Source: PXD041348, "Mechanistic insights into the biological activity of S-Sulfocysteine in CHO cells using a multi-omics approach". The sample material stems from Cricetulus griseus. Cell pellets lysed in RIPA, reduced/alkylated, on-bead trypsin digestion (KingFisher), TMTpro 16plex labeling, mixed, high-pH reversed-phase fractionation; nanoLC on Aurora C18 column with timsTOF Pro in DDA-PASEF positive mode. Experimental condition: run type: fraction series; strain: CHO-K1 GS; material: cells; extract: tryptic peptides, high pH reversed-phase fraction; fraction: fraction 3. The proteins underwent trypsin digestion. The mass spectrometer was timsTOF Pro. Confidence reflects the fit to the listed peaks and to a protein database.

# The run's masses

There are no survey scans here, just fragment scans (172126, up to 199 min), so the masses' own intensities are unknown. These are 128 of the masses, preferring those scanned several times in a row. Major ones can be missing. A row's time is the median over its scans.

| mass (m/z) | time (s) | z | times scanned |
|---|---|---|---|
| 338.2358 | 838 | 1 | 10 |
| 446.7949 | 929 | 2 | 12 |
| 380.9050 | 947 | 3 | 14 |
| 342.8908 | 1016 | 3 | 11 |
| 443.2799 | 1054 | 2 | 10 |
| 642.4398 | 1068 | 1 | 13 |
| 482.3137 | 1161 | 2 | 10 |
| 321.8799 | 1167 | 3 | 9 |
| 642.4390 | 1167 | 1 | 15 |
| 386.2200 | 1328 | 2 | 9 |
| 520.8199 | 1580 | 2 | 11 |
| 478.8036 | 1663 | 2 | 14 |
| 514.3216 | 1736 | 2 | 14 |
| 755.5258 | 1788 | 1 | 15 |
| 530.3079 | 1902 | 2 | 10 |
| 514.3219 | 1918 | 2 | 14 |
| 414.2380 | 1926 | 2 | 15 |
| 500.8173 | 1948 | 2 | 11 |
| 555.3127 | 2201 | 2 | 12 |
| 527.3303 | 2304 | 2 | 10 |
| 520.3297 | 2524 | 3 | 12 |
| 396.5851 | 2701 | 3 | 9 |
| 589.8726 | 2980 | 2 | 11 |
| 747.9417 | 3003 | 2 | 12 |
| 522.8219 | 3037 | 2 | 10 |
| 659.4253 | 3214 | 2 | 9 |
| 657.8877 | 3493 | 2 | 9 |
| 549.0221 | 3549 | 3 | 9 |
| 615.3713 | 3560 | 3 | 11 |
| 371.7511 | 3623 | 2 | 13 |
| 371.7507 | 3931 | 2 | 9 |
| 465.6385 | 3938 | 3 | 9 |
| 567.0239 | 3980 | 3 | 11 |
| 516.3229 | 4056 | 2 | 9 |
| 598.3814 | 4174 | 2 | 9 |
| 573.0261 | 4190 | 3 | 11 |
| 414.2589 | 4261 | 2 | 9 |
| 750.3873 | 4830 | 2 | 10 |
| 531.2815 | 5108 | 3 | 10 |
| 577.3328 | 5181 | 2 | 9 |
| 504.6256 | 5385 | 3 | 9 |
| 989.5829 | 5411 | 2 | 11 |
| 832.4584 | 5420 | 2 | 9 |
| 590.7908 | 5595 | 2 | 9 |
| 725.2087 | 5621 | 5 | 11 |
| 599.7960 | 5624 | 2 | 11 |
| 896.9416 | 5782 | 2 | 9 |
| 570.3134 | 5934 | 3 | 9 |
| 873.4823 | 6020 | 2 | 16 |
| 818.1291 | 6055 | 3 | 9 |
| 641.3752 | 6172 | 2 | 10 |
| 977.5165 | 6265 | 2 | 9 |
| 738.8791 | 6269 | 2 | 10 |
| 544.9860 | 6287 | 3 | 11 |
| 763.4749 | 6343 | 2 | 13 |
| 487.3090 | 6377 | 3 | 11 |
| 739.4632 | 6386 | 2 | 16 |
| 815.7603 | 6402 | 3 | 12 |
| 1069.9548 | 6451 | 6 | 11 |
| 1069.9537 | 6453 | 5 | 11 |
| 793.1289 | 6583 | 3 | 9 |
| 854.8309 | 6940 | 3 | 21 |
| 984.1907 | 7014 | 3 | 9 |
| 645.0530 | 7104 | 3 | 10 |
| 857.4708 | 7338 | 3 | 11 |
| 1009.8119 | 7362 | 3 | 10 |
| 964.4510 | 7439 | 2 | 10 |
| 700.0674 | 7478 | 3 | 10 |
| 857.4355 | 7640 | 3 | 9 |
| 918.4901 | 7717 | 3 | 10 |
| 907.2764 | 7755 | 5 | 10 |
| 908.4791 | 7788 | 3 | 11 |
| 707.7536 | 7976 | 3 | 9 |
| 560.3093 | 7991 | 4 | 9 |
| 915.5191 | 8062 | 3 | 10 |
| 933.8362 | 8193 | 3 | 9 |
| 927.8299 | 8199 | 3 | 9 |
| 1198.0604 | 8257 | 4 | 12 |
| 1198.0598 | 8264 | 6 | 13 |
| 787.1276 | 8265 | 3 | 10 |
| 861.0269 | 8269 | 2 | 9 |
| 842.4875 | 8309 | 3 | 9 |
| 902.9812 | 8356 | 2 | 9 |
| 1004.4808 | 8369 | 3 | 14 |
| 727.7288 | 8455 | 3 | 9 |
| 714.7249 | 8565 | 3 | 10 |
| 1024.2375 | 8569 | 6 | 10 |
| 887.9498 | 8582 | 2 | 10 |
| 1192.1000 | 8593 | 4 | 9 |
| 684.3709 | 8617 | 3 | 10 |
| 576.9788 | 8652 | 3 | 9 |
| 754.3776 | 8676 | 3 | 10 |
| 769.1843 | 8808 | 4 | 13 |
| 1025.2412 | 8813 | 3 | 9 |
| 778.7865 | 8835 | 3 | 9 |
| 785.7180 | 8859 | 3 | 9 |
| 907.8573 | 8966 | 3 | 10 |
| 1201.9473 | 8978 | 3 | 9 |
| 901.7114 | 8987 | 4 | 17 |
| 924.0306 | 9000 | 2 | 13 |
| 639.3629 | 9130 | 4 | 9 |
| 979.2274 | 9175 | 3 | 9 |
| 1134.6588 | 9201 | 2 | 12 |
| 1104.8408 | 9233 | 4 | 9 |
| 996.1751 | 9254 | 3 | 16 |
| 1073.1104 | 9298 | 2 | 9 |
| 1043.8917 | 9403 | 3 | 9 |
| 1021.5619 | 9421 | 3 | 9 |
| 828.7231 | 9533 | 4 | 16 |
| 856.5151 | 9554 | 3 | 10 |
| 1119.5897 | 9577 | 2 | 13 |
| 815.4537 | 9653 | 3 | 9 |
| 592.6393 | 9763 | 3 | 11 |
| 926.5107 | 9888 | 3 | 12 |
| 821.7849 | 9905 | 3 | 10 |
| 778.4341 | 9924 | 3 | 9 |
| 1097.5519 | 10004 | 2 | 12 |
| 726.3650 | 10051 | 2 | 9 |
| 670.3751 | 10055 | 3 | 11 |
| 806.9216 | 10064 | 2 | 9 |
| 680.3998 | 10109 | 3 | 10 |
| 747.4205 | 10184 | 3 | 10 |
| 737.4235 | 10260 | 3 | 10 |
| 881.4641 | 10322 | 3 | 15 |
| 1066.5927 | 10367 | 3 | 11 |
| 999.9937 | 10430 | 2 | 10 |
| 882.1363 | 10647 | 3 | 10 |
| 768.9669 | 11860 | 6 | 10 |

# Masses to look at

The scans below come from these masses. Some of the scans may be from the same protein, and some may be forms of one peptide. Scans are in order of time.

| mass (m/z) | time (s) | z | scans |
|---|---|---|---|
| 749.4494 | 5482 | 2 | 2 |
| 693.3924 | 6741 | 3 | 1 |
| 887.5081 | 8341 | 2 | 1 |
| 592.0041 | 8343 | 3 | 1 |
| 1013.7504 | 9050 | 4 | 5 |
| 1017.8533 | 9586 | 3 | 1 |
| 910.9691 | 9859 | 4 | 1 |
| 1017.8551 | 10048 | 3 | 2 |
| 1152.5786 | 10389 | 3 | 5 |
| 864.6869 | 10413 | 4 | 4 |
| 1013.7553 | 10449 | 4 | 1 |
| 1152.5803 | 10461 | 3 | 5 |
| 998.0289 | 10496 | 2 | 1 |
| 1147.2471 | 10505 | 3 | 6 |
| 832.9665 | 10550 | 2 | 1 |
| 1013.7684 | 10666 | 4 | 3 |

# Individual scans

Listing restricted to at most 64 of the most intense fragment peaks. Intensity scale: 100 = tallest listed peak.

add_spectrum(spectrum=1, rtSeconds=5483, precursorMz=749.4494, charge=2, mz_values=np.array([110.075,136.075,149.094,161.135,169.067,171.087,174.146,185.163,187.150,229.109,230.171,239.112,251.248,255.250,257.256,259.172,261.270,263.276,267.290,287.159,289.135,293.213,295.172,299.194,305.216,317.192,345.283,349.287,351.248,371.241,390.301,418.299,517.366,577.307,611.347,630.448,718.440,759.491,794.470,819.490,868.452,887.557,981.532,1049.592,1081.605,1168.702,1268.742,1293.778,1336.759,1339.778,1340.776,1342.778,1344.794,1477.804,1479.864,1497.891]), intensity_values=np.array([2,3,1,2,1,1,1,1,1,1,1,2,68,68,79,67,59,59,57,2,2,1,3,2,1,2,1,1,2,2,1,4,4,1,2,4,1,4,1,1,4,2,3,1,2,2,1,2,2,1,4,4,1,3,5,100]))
Peak assignments:
611.35 → y2 +C[+57.0215]K[+304.2071]
868.45 → y4 +EQ
981.53 → y5 +I
418.30 → b1 +[+304.2071]-L
517.37 → b2 +V
630.45 → b3 +I
759.49 → b4 +E
887.56 → b5 +Q
390.30 → a1
1497.89 → precursor
305.22 → intact tag
Rank 1: [+304.2071]-LVIEQC[+57.0215]K[+304.2071], probability 0.55 or something else, probability 0.45
Protein: T-complex protein 1 subunit epsilon (Cct5, G3H7K5), if the peptide is right

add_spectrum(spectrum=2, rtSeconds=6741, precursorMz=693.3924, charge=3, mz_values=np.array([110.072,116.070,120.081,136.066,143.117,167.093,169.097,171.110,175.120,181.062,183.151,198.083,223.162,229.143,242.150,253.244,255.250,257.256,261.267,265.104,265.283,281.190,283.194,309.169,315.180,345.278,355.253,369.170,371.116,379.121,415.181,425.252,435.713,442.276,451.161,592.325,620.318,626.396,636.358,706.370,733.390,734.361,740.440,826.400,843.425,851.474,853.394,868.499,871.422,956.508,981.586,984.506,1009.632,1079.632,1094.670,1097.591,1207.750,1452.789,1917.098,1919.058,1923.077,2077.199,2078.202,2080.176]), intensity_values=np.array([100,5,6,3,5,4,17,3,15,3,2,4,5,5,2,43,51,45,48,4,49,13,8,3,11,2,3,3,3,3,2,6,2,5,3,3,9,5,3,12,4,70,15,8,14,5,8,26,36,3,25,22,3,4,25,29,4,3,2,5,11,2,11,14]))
Peak assignments:
175.12 → y1 +R
442.28 → y4 +PAV
626.40 → y6 +AL
740.44 → y7 +N
868.50 → y8 +Q
981.59 → y9 +L
1094.67 → y10 +L
1207.75 → y11 +L
620.32 → b3 +[+304.2071]-DEA
734.36 → b4 +N
871.42 → b5 +H
984.51 → b6 +L
1097.59 → b7 +L
1452.79 → b10 +LQN
425.25 → y4-NH3
851.47 → y8-NH3
592.33 → a3
706.37 → a4
843.43 → a5
956.51 → a6
169.10 → internal PA
242.15 → internal LQ
110.07 → immonium H
Rank 1: [+304.2071]-DEANHLLLQNALPAVR, probability 0.99
Protein: T-complex protein 1 subunit epsilon (Cct5, G3H7K5)

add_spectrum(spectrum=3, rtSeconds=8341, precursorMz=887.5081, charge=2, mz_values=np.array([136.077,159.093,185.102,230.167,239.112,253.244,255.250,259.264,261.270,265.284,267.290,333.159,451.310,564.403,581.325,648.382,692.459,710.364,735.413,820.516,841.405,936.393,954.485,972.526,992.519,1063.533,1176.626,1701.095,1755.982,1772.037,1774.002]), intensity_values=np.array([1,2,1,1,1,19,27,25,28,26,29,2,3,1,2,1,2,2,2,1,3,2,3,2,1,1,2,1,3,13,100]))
Peak assignments:
564.40 → y2 +IK[+304.2071]
692.46 → y3 +Q
820.52 → y4 +Q
581.33 → b2 +[+304.2071]-FE
710.36 → b3 +E
841.41 → b4 +M
954.49 → b5 +I
1774.00 → precursor
Rank 1: [+304.2071]-FEEMIQQIK[+304.2071], probability 0.90
Protein: T-complex protein 1 subunit epsilon (Cct5, G3H7K5)

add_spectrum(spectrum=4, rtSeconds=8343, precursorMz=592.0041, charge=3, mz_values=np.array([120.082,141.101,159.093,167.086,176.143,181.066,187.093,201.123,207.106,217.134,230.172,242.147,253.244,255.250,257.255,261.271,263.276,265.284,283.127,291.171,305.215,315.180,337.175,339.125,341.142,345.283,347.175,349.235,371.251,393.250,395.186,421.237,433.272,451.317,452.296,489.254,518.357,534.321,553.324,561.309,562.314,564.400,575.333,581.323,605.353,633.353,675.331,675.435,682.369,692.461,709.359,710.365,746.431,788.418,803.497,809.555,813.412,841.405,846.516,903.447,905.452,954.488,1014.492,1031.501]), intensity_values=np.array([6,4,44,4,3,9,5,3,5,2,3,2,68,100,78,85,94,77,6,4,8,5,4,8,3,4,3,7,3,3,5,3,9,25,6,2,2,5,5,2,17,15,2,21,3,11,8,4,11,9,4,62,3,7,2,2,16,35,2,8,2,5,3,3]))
The same neutral mass as scan 3, at another charge and at about the same time. Recurring here: that scan's b2, b3, b4, b5, y2 and y3.
Peak assignments:
451.32 → y1 +K[+304.2071]
564.40 → y2 +I
692.46 → y3 +Q
581.32 → b2 +[+304.2071]-FE
710.37 → b3 +E
841.41 → b4 +M
954.49 → b5 +I
675.44 → y3-NH3
803.50 → y4-NH3
553.32 → a2
682.37 → a3
813.41 → a4
120.08 → immonium F
305.22 → intact tag
Rank 1: [+304.2071]-FEEMIQQIK[+304.2071], probability 0.99
Protein: T-complex protein 1 subunit epsilon (Cct5, G3H7K5)

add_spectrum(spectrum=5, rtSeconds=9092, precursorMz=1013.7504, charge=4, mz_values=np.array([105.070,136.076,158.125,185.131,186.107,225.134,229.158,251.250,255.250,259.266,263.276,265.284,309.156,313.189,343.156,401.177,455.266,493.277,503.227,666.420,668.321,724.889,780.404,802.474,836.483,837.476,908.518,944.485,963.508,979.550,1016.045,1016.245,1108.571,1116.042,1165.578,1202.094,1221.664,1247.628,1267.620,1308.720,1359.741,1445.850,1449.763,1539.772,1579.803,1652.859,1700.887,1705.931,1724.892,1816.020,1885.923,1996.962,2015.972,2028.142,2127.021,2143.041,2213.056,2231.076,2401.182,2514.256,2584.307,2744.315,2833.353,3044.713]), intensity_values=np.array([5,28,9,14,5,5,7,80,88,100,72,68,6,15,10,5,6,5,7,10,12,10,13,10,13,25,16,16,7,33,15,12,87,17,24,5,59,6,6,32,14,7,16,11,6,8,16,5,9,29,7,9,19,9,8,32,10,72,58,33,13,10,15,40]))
Peak assignments:
1885.92 → y13
2143.04 → y15 +QE
2584.31 → y20
2744.32 → y21 +C[+57.0215]
666.42 → b3 +[+304.2071]-VVY
837.48 → b6 +GGG
908.52 → b7 +A
979.55 → b8 +A
1221.66 → b10 +EI
1308.72 → b11 +S
1539.77 → b13 +C[+57.0215]A
1652.86 → b14 +L
1996.96 → y14-H2O
2213.06 → y16-NH3
136.08 → immonium Y
Rank 1: [+304.2071]-VVYGGGAAEISC[+57.0215]ALAVSQEADK[+304.2071]C[+57.0215]PTLEQ[-17.0265]YAM[+15.9949]R, probability 0.25 or something else, probability 0.75
Protein: T-complex protein 1 subunit epsilon (Cct5, G3H7K5), if the peptide is right

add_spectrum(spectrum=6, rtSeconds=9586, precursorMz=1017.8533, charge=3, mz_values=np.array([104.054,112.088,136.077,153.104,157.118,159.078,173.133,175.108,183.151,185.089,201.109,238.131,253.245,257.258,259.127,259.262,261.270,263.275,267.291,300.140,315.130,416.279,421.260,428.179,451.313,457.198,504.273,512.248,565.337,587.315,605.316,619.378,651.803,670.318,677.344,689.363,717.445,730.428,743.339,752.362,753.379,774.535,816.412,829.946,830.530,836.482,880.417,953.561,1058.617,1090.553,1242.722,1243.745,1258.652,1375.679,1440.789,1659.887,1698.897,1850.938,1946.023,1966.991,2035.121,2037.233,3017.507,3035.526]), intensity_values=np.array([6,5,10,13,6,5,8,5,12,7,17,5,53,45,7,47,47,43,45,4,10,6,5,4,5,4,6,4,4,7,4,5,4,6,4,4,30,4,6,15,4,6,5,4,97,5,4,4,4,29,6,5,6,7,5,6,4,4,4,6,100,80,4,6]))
Peak assignments:
504.27 → y4
752.36 → y6 +TM[+15.9949]
880.42 → y7 +Q
1090.55 → y9 +PI
717.45 → b4
830.53 → b5 +I
1058.62 → b7 +PM
1659.89 → b13
587.32 → y5-CH4SO
1440.79 → b11-H2O
1698.90 → b14-H2O
104.05 → immonium M
112.09 → immonium R-NH3
Rank 1: [+304.2071]-ALEVIPMALSENSGMNPIQTM[+15.9949]TEVR, probability 0.90
Protein: T-complex protein 1 subunit epsilon (Cct5, G3H7K5)

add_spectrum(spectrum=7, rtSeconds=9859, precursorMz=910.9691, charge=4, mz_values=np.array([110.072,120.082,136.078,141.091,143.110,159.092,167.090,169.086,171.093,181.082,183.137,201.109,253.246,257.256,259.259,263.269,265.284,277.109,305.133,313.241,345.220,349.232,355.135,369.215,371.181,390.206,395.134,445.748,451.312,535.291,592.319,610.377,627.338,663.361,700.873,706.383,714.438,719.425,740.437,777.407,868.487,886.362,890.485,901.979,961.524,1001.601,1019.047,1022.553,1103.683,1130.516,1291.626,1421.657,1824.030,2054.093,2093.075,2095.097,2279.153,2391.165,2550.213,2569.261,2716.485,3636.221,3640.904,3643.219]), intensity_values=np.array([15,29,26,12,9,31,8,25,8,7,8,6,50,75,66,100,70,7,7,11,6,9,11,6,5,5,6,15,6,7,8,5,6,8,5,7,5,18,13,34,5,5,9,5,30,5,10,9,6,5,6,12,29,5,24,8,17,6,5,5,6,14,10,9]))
Peak assignments:
345.22 → y3 +AVR
740.44 → y7
868.49 → y8 +Q
2093.08 → y19
2279.15 → y20 +W
592.32 → b3 +[+304.2071]-ETG
663.36 → b4 +A
777.41 → b5 +N
890.49 → b6 +L
961.52 → b7 +A
2550.21 → y22-NH3
110.07 → immonium H
120.08 → immonium F
159.09 → immonium W
Rank 1: [+304.2071]-ETGANLAIC[+57.0215]QWGFDDEANHLLLQNALPAVR, probability 0.90
Protein: T-complex protein 1 subunit epsilon (Cct5, G3H7K5)

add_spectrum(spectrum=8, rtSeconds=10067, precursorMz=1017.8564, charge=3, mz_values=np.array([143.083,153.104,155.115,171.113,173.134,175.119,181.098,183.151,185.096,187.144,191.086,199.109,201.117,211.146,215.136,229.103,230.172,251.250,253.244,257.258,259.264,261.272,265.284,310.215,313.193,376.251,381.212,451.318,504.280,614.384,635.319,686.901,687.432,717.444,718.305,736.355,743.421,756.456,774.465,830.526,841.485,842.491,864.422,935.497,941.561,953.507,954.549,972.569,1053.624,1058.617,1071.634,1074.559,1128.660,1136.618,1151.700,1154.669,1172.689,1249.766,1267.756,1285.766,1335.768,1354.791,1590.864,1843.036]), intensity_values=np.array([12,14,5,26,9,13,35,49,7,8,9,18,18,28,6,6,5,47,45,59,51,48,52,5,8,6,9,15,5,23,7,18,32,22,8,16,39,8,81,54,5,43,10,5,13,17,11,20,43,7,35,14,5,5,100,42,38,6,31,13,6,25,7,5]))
The same precursor as scan 6, but 8 min later. A modification may sit on another residue here, which would move the fragments between the two sites. Shared peaks include scan 6's b4, b5, b7 and y4.
Peak assignments:
175.12 → y1 +R
504.28 → y4 +TEV
635.32 → y5 +M
736.36 → y6 +T
864.42 → y7 +Q
1074.56 → y9 +PI
376.25 → b1 +[+304.2071]-A
717.44 → b4 +LEV
830.53 → b5 +I
1058.62 → b7 +PM
Rank 1: [+304.2071]-ALEVIPMALSENSGM[+15.9949]NPIQTMTEVR, probability 0.60 or [+304.2071]-ALEVIPM[+15.9949]ALSENSGMNPIQTMTEVR, probability 0.25
The site of the modification is ambiguous.
Protein: T-complex protein 1 subunit epsilon (Cct5, G3H7K5)

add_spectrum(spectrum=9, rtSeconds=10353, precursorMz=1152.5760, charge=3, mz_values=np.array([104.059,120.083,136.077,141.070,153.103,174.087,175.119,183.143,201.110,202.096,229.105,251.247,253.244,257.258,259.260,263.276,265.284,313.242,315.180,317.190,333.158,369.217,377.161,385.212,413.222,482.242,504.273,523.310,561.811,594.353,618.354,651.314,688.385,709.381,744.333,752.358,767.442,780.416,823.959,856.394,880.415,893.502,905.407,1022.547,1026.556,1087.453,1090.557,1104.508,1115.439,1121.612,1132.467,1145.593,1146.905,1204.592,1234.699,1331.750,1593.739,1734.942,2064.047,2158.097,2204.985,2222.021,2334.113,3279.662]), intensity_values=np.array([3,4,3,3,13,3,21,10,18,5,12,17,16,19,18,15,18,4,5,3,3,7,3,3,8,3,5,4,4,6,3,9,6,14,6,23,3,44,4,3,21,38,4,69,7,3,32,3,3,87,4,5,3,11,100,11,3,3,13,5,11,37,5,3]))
Against scan 6, this peptide measures about 404.17 Da heavier. The peaks in common include that scan's y4, y6, y7 and y9. Shifted by that mass: scan 6's b4 to 1121.61 (b8 here), b5 to 1234.70 (b9 here), b13 to 2064.05 (b17 here).
Peak assignments:
175.12 → y1 +R
504.27 → y4 +TEV
651.31 → y5 +M[+15.9949]
752.36 → y6 +T
880.42 → y7 +Q
1090.56 → y9 +PI
1204.59 → y10 +N
1593.74 → y14
905.41 → y16(2+) +SE
2222.02 → y20
523.31 → b2 +[+304.2071]-AF
594.35 → b3 +A
709.38 → b4 +D
780.42 → b5 +A
893.50 → b6 +L
1022.55 → b7 +E
1121.61 → b8 +V
1234.70 → b9 +I
1331.75 → b10 +P
2064.05 → b17
385.21 → y3-H2O
1026.56 → y9-CH4SO
2204.99 → y20-NH3
1146.91 → precursor-NH3(3+)
413.22 → internal IPMA
120.08 → immonium F
Rank 1: [+304.2071]-AFADALEVIPMALSENSGMNPIQTM[+15.9949]TEVR, probability 0.99
Protein: T-complex protein 1 subunit epsilon (Cct5, G3H7K5)

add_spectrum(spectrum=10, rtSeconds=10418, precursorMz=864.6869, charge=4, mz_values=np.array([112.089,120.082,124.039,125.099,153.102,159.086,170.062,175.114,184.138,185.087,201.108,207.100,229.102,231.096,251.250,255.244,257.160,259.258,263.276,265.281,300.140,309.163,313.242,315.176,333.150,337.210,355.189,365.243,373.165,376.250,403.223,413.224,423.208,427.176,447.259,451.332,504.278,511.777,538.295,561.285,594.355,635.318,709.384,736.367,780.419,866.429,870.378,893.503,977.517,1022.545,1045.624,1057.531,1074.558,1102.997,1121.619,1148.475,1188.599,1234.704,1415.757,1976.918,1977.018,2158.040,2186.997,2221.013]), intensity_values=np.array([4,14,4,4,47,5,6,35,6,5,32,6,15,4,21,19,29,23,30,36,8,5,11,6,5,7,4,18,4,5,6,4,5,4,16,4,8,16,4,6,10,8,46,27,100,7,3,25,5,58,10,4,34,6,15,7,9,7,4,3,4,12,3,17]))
Same neutral mass as scan 9, in a different charge state. A modification may sit on another residue here, which would move the fragments between the two sites. The peaks in common include that scan's b3, b4, b5, b6, b7, b8, b9 and y4.
Peak assignments:
403.22 → y3 +EVR
504.28 → y4 +T
635.32 → y5 +M
736.37 → y6 +T
977.52 → y8 +IQ
1074.56 → y9 +P
1188.60 → y10 +N
376.25 → b1 +[+304.2071]-A
594.36 → b3 +FA
709.38 → b4 +D
780.42 → b5 +A
893.50 → b6 +L
1022.55 → b7 +E
1121.62 → b8 +V
1234.70 → b9 +I
1977.02 → b16
257.16 → y2-NH3
1057.53 → y9-NH3
1976.92 → y18-NH3
1103.00 → y20-NH3(2+)
229.10 → internal PM
231.10 → internal TE
413.22 → internal IPMA
120.08 → immonium F
Rank 1: [+304.2071]-AFADALEVIPMALSENSGM[+15.9949]NPIQTMTEVR, probability 0.70 or [+304.2071]-AFADALEVIPM[+15.9949]ALSENSGMNPIQTMTEVR, probability 0.30
The site of the modification is ambiguous.
Protein: T-complex protein 1 subunit epsilon (Cct5, G3H7K5)

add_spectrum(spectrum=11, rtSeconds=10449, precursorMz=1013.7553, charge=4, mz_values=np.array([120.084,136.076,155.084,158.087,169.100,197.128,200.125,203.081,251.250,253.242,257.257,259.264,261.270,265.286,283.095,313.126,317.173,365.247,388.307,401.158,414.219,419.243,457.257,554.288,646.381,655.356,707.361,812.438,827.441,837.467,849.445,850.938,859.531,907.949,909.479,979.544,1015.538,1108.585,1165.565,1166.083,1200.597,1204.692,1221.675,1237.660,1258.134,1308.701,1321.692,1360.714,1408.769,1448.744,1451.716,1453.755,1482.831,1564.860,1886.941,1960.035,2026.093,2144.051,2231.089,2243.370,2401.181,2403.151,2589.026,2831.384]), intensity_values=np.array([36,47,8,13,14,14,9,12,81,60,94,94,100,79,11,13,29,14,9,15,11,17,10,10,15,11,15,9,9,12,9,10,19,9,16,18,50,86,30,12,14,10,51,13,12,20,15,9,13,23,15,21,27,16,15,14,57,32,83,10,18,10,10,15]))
Peak assignments:
907.95 → y12(2+)
1200.60 → y18(2+)
2831.38 → y22
837.47 → b6
979.54 → b8 +AA
1108.59 → b9 +E
1221.68 → b10 +I
1308.70 → b11 +S
136.08 → immonium Y
Rank 1: [+304.2071]-VVYGGGAAEISC[+57.0215]ALAVSQEADK[+304.2071]C[+57.0215]PTLEQ[-17.0265]YAM[+15.9949]R, probability 0.20 or [+304.2071]-VVYGGGAAEISC[+57.0215]ALAVSQ[-17.0265]EADK[+304.2071]C[+57.0215]PTLEQYAM[+15.9949]R, probability 0.10 or something else, probability 0.70
The site of the modification is ambiguous.
Protein: T-complex protein 1 subunit epsilon (Cct5, G3H7K5), if the peptide is right

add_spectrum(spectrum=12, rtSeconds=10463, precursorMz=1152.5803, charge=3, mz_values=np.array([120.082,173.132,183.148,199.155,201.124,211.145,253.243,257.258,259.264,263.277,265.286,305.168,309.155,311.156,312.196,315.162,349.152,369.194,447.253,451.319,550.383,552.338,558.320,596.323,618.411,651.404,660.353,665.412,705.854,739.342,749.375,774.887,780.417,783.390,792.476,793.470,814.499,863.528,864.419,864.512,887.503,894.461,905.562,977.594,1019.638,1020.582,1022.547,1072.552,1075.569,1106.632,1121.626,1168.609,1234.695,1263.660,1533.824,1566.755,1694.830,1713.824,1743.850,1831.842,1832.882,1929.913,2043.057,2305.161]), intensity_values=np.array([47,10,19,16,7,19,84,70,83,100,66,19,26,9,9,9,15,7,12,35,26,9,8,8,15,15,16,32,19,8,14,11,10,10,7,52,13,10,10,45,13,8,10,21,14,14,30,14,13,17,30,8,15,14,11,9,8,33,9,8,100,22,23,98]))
Same precursor as scan 9, but 2 min later. A modification may sit on another residue here, which would move the fragments between the two sites. Shared peaks include scan 9's b5, b7 and b9.
Peak assignments:
864.42 → y7
780.42 → b5
1022.55 → b7 +LE
1234.70 → b9 +VI
1533.82 → b12 +PMA
309.16 → y5-H2O(2+)
1929.91 → y18-CH4SO
120.08 → immonium F
Rank 1: [+304.2071]-AFADALEVIPMALSENSGM[+15.9949]NPIQTMTEVR, probability 0.55 or something else, probability 0.45
Protein: T-complex protein 1 subunit epsilon (Cct5, G3H7K5), if the peptide is right

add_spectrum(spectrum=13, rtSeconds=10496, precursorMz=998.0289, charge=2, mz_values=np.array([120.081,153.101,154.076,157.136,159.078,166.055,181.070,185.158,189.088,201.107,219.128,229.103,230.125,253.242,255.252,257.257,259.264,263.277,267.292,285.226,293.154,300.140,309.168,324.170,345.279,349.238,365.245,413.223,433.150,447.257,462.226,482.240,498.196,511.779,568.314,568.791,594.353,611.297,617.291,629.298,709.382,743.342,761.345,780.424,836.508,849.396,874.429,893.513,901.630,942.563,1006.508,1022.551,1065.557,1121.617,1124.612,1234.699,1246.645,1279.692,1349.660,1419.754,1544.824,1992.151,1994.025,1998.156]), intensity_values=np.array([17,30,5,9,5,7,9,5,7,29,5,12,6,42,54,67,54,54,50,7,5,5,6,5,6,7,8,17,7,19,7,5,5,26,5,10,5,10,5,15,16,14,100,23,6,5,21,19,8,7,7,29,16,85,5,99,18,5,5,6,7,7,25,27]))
Against scan 9, this peptide measures about 1460.66 Da lighter. Shared peaks include scan 9's b3, b4, b5, b6, b7, b8 and b9. Shifted by that mass: that scan's y20 to 761.35 (y7 here).
Peak assignments:
462.23 → y4
761.35 → y7 +PMA
874.43 → y8 +I
594.35 → b3 +[+304.2071]-AFA
709.38 → b4 +D
780.42 → b5 +A
893.51 → b6 +L
1022.55 → b7 +E
1121.62 → b8 +V
1234.70 → b9 +I
743.34 → y7-H2O
300.14 → internal PMA
413.22 → internal IPMA
629.30 → internal PMALSE
120.08 → immonium F
Rank 1: [+304.2071]-AFADALEVIPMALSEN, probability 0.99
Protein: T-complex protein 1 subunit epsilon (Cct5, G3H7K5)

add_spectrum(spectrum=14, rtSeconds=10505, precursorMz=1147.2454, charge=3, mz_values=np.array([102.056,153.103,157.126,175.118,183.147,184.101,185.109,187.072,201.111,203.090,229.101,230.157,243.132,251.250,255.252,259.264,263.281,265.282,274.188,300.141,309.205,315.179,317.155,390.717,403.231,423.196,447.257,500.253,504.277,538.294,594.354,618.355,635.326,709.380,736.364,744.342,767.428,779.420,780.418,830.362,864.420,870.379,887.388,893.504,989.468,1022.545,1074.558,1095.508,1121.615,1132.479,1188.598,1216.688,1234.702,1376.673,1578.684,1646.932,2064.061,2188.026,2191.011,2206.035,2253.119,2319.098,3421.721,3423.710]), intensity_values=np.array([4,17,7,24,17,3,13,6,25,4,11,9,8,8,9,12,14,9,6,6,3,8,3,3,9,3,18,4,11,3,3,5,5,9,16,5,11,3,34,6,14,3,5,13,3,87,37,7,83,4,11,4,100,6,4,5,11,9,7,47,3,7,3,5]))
Compared with scan 9, the neutral mass is about 15.99 Da lighter. Shared peaks include that scan's b5, b6, b7, b8, b9, b17, y1 and y4. Moved by the same mass: that scan's y5 to 635.33, y6 to 736.36, y7 to 864.42, y9 to 1074.56, y10 to 1188.60.
Peak assignments:
175.12 → y1 +R
274.19 → y2 +V
403.23 → y3 +E
504.28 → y4 +T
635.33 → y5 +M
736.36 → y6 +T
864.42 → y7 +Q
1074.56 → y9 +PI
1188.60 → y10 +N
1376.67 → y12 +GM
989.47 → y18(2+)
2206.04 → y20 +PM
2319.10 → y21 +I
594.35 → b3 +[+304.2071]-AFA
709.38 → b4 +D
780.42 → b5 +A
893.50 → b6 +L
1022.55 → b7 +E
1121.62 → b8 +V
1234.70 → b9 +I
1646.93 → b13
2064.06 → b17
2188.03 → y20-H2O
1216.69 → b9-H2O
187.07 → internal AD
229.10 → internal PM
243.13 → internal LE
500.25 → internal PMALS
102.06 → immonium E
Rank 1: [+304.2071]-AFADALEVIPMALSENSGMNPIQTMTEVR, probability 0.99
Protein: T-complex protein 1 subunit epsilon (Cct5, G3H7K5)

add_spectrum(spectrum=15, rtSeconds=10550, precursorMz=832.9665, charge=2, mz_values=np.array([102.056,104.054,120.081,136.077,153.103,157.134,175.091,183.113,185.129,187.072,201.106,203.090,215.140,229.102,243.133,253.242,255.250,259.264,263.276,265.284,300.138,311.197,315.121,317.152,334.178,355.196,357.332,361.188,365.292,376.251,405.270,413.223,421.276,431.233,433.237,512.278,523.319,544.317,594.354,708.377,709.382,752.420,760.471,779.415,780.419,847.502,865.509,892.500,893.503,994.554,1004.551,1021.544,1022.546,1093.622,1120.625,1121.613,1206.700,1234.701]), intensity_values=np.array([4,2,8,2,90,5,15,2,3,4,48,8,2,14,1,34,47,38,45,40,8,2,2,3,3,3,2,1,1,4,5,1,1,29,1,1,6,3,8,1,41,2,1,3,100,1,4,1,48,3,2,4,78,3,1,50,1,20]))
Compared with scan 13, the neutral mass is about 330.12 Da lighter. Recurring here: that scan's b3, b4, b5, b6, b7, b8 and b9. Shifted by that mass: that scan's y8 to 544.32 (y5 here).
Peak assignments:
334.18 → y3 +MAL
431.23 → y4 +P
544.32 → y5 +I
376.25 → b1 +[+304.2071]-A
523.32 → b2 +F
594.35 → b3 +A
709.38 → b4 +D
780.42 → b5 +A
893.50 → b6 +L
1022.55 → b7 +E
1121.61 → b8 +V
1234.70 → b9 +I
185.13 → y2-H2O
413.22 → y4-H2O
752.42 → a5
865.51 → a6
994.55 → a7
1093.62 → a8
1206.70 → a9
187.07 → internal AD
201.11 → internal PM-CO
215.14 → internal LE-CO
229.10 → internal PM
243.13 → internal LE
300.14 → internal PMA
102.06 → immonium E
104.05 → immonium M
120.08 → immonium F
Rank 1: [+304.2071]-AFADALEVIPMAL, probability 0.99
Protein: T-complex protein 1 subunit epsilon (Cct5, G3H7K5)

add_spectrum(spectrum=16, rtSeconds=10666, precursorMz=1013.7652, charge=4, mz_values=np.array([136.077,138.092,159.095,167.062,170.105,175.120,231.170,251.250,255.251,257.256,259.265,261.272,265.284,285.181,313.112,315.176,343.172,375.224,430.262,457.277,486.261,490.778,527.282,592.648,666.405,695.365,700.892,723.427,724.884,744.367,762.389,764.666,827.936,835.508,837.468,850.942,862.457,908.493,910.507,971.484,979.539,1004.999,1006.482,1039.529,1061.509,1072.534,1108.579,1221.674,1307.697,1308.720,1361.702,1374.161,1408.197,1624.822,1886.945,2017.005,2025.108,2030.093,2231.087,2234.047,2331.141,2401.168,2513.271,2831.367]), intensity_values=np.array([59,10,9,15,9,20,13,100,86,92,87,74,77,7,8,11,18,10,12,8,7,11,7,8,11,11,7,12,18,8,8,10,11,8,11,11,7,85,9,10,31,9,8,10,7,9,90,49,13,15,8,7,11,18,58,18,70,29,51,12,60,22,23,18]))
Peak assignments: no ion series assigned
Rank 1: unidentified

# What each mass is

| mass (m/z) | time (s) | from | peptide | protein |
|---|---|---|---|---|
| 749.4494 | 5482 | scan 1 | [+304.2071]-LVIEQC[+57.0215]K[+304.2071] (uncertain) | Cct5, if the peptide is right |
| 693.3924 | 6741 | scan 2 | [+304.2071]-DEANHLLLQNALPAVR | Cct5 |
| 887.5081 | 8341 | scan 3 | [+304.2071]-FEEMIQQIK[+304.2071] | Cct5 |
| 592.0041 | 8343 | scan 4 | [+304.2071]-FEEMIQQIK[+304.2071] | Cct5 |
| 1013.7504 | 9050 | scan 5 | [+304.2071]-VVYGGGAAEISC[+57.0215]ALAVSQEADK[+304.2071]C[+57.0215]PTLEQ[-17.0265]YAM[+15.9949]R (only a guess) | Cct5, if the peptide is right |
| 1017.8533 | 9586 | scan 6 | [+304.2071]-ALEVIPMALSENSGMNPIQTM[+15.9949]TEVR | Cct5 |
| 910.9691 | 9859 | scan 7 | [+304.2071]-ETGANLAIC[+57.0215]QWGFDDEANHLLLQNALPAVR | Cct5 |
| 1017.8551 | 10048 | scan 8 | [+304.2071]-ALEVIPMALSENSGM[+15.9949]NPIQTMTEVR (site uncertain) | Cct5 |
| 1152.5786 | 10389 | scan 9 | [+304.2071]-AFADALEVIPMALSENSGMNPIQTM[+15.9949]TEVR | Cct5 |
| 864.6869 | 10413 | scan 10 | [+304.2071]-AFADALEVIPMALSENSGM[+15.9949]NPIQTMTEVR (site uncertain) | Cct5 |
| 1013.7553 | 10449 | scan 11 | [+304.2071]-VVYGGGAAEISC[+57.0215]ALAVSQEADK[+304.2071]C[+57.0215]PTLEQ[-17.0265]YAM[+15.9949]R (only a guess) | Cct5, if the peptide is right |
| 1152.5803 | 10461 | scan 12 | [+304.2071]-AFADALEVIPMALSENSGM[+15.9949]NPIQTMTEVR (uncertain) | Cct5, if the peptide is right |
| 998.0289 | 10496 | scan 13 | [+304.2071]-AFADALEVIPMALSEN | Cct5 |
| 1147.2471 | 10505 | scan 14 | [+304.2071]-AFADALEVIPMALSENSGMNPIQTMTEVR | Cct5 |
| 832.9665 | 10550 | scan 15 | [+304.2071]-AFADALEVIPMAL | Cct5 |
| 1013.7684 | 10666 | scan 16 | unknown | - |

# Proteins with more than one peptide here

- Scans 2, 3, 4, 6, 7, 8, 9, 10, 13, 14 and 15: 7 peptides of T-complex protein 1 subunit epsilon (Cct5, G3H7K5). These scans cover residues 285-323 and 450-478 of its 541 residues. Scans 1, 5, 11 and 12 may belong here too.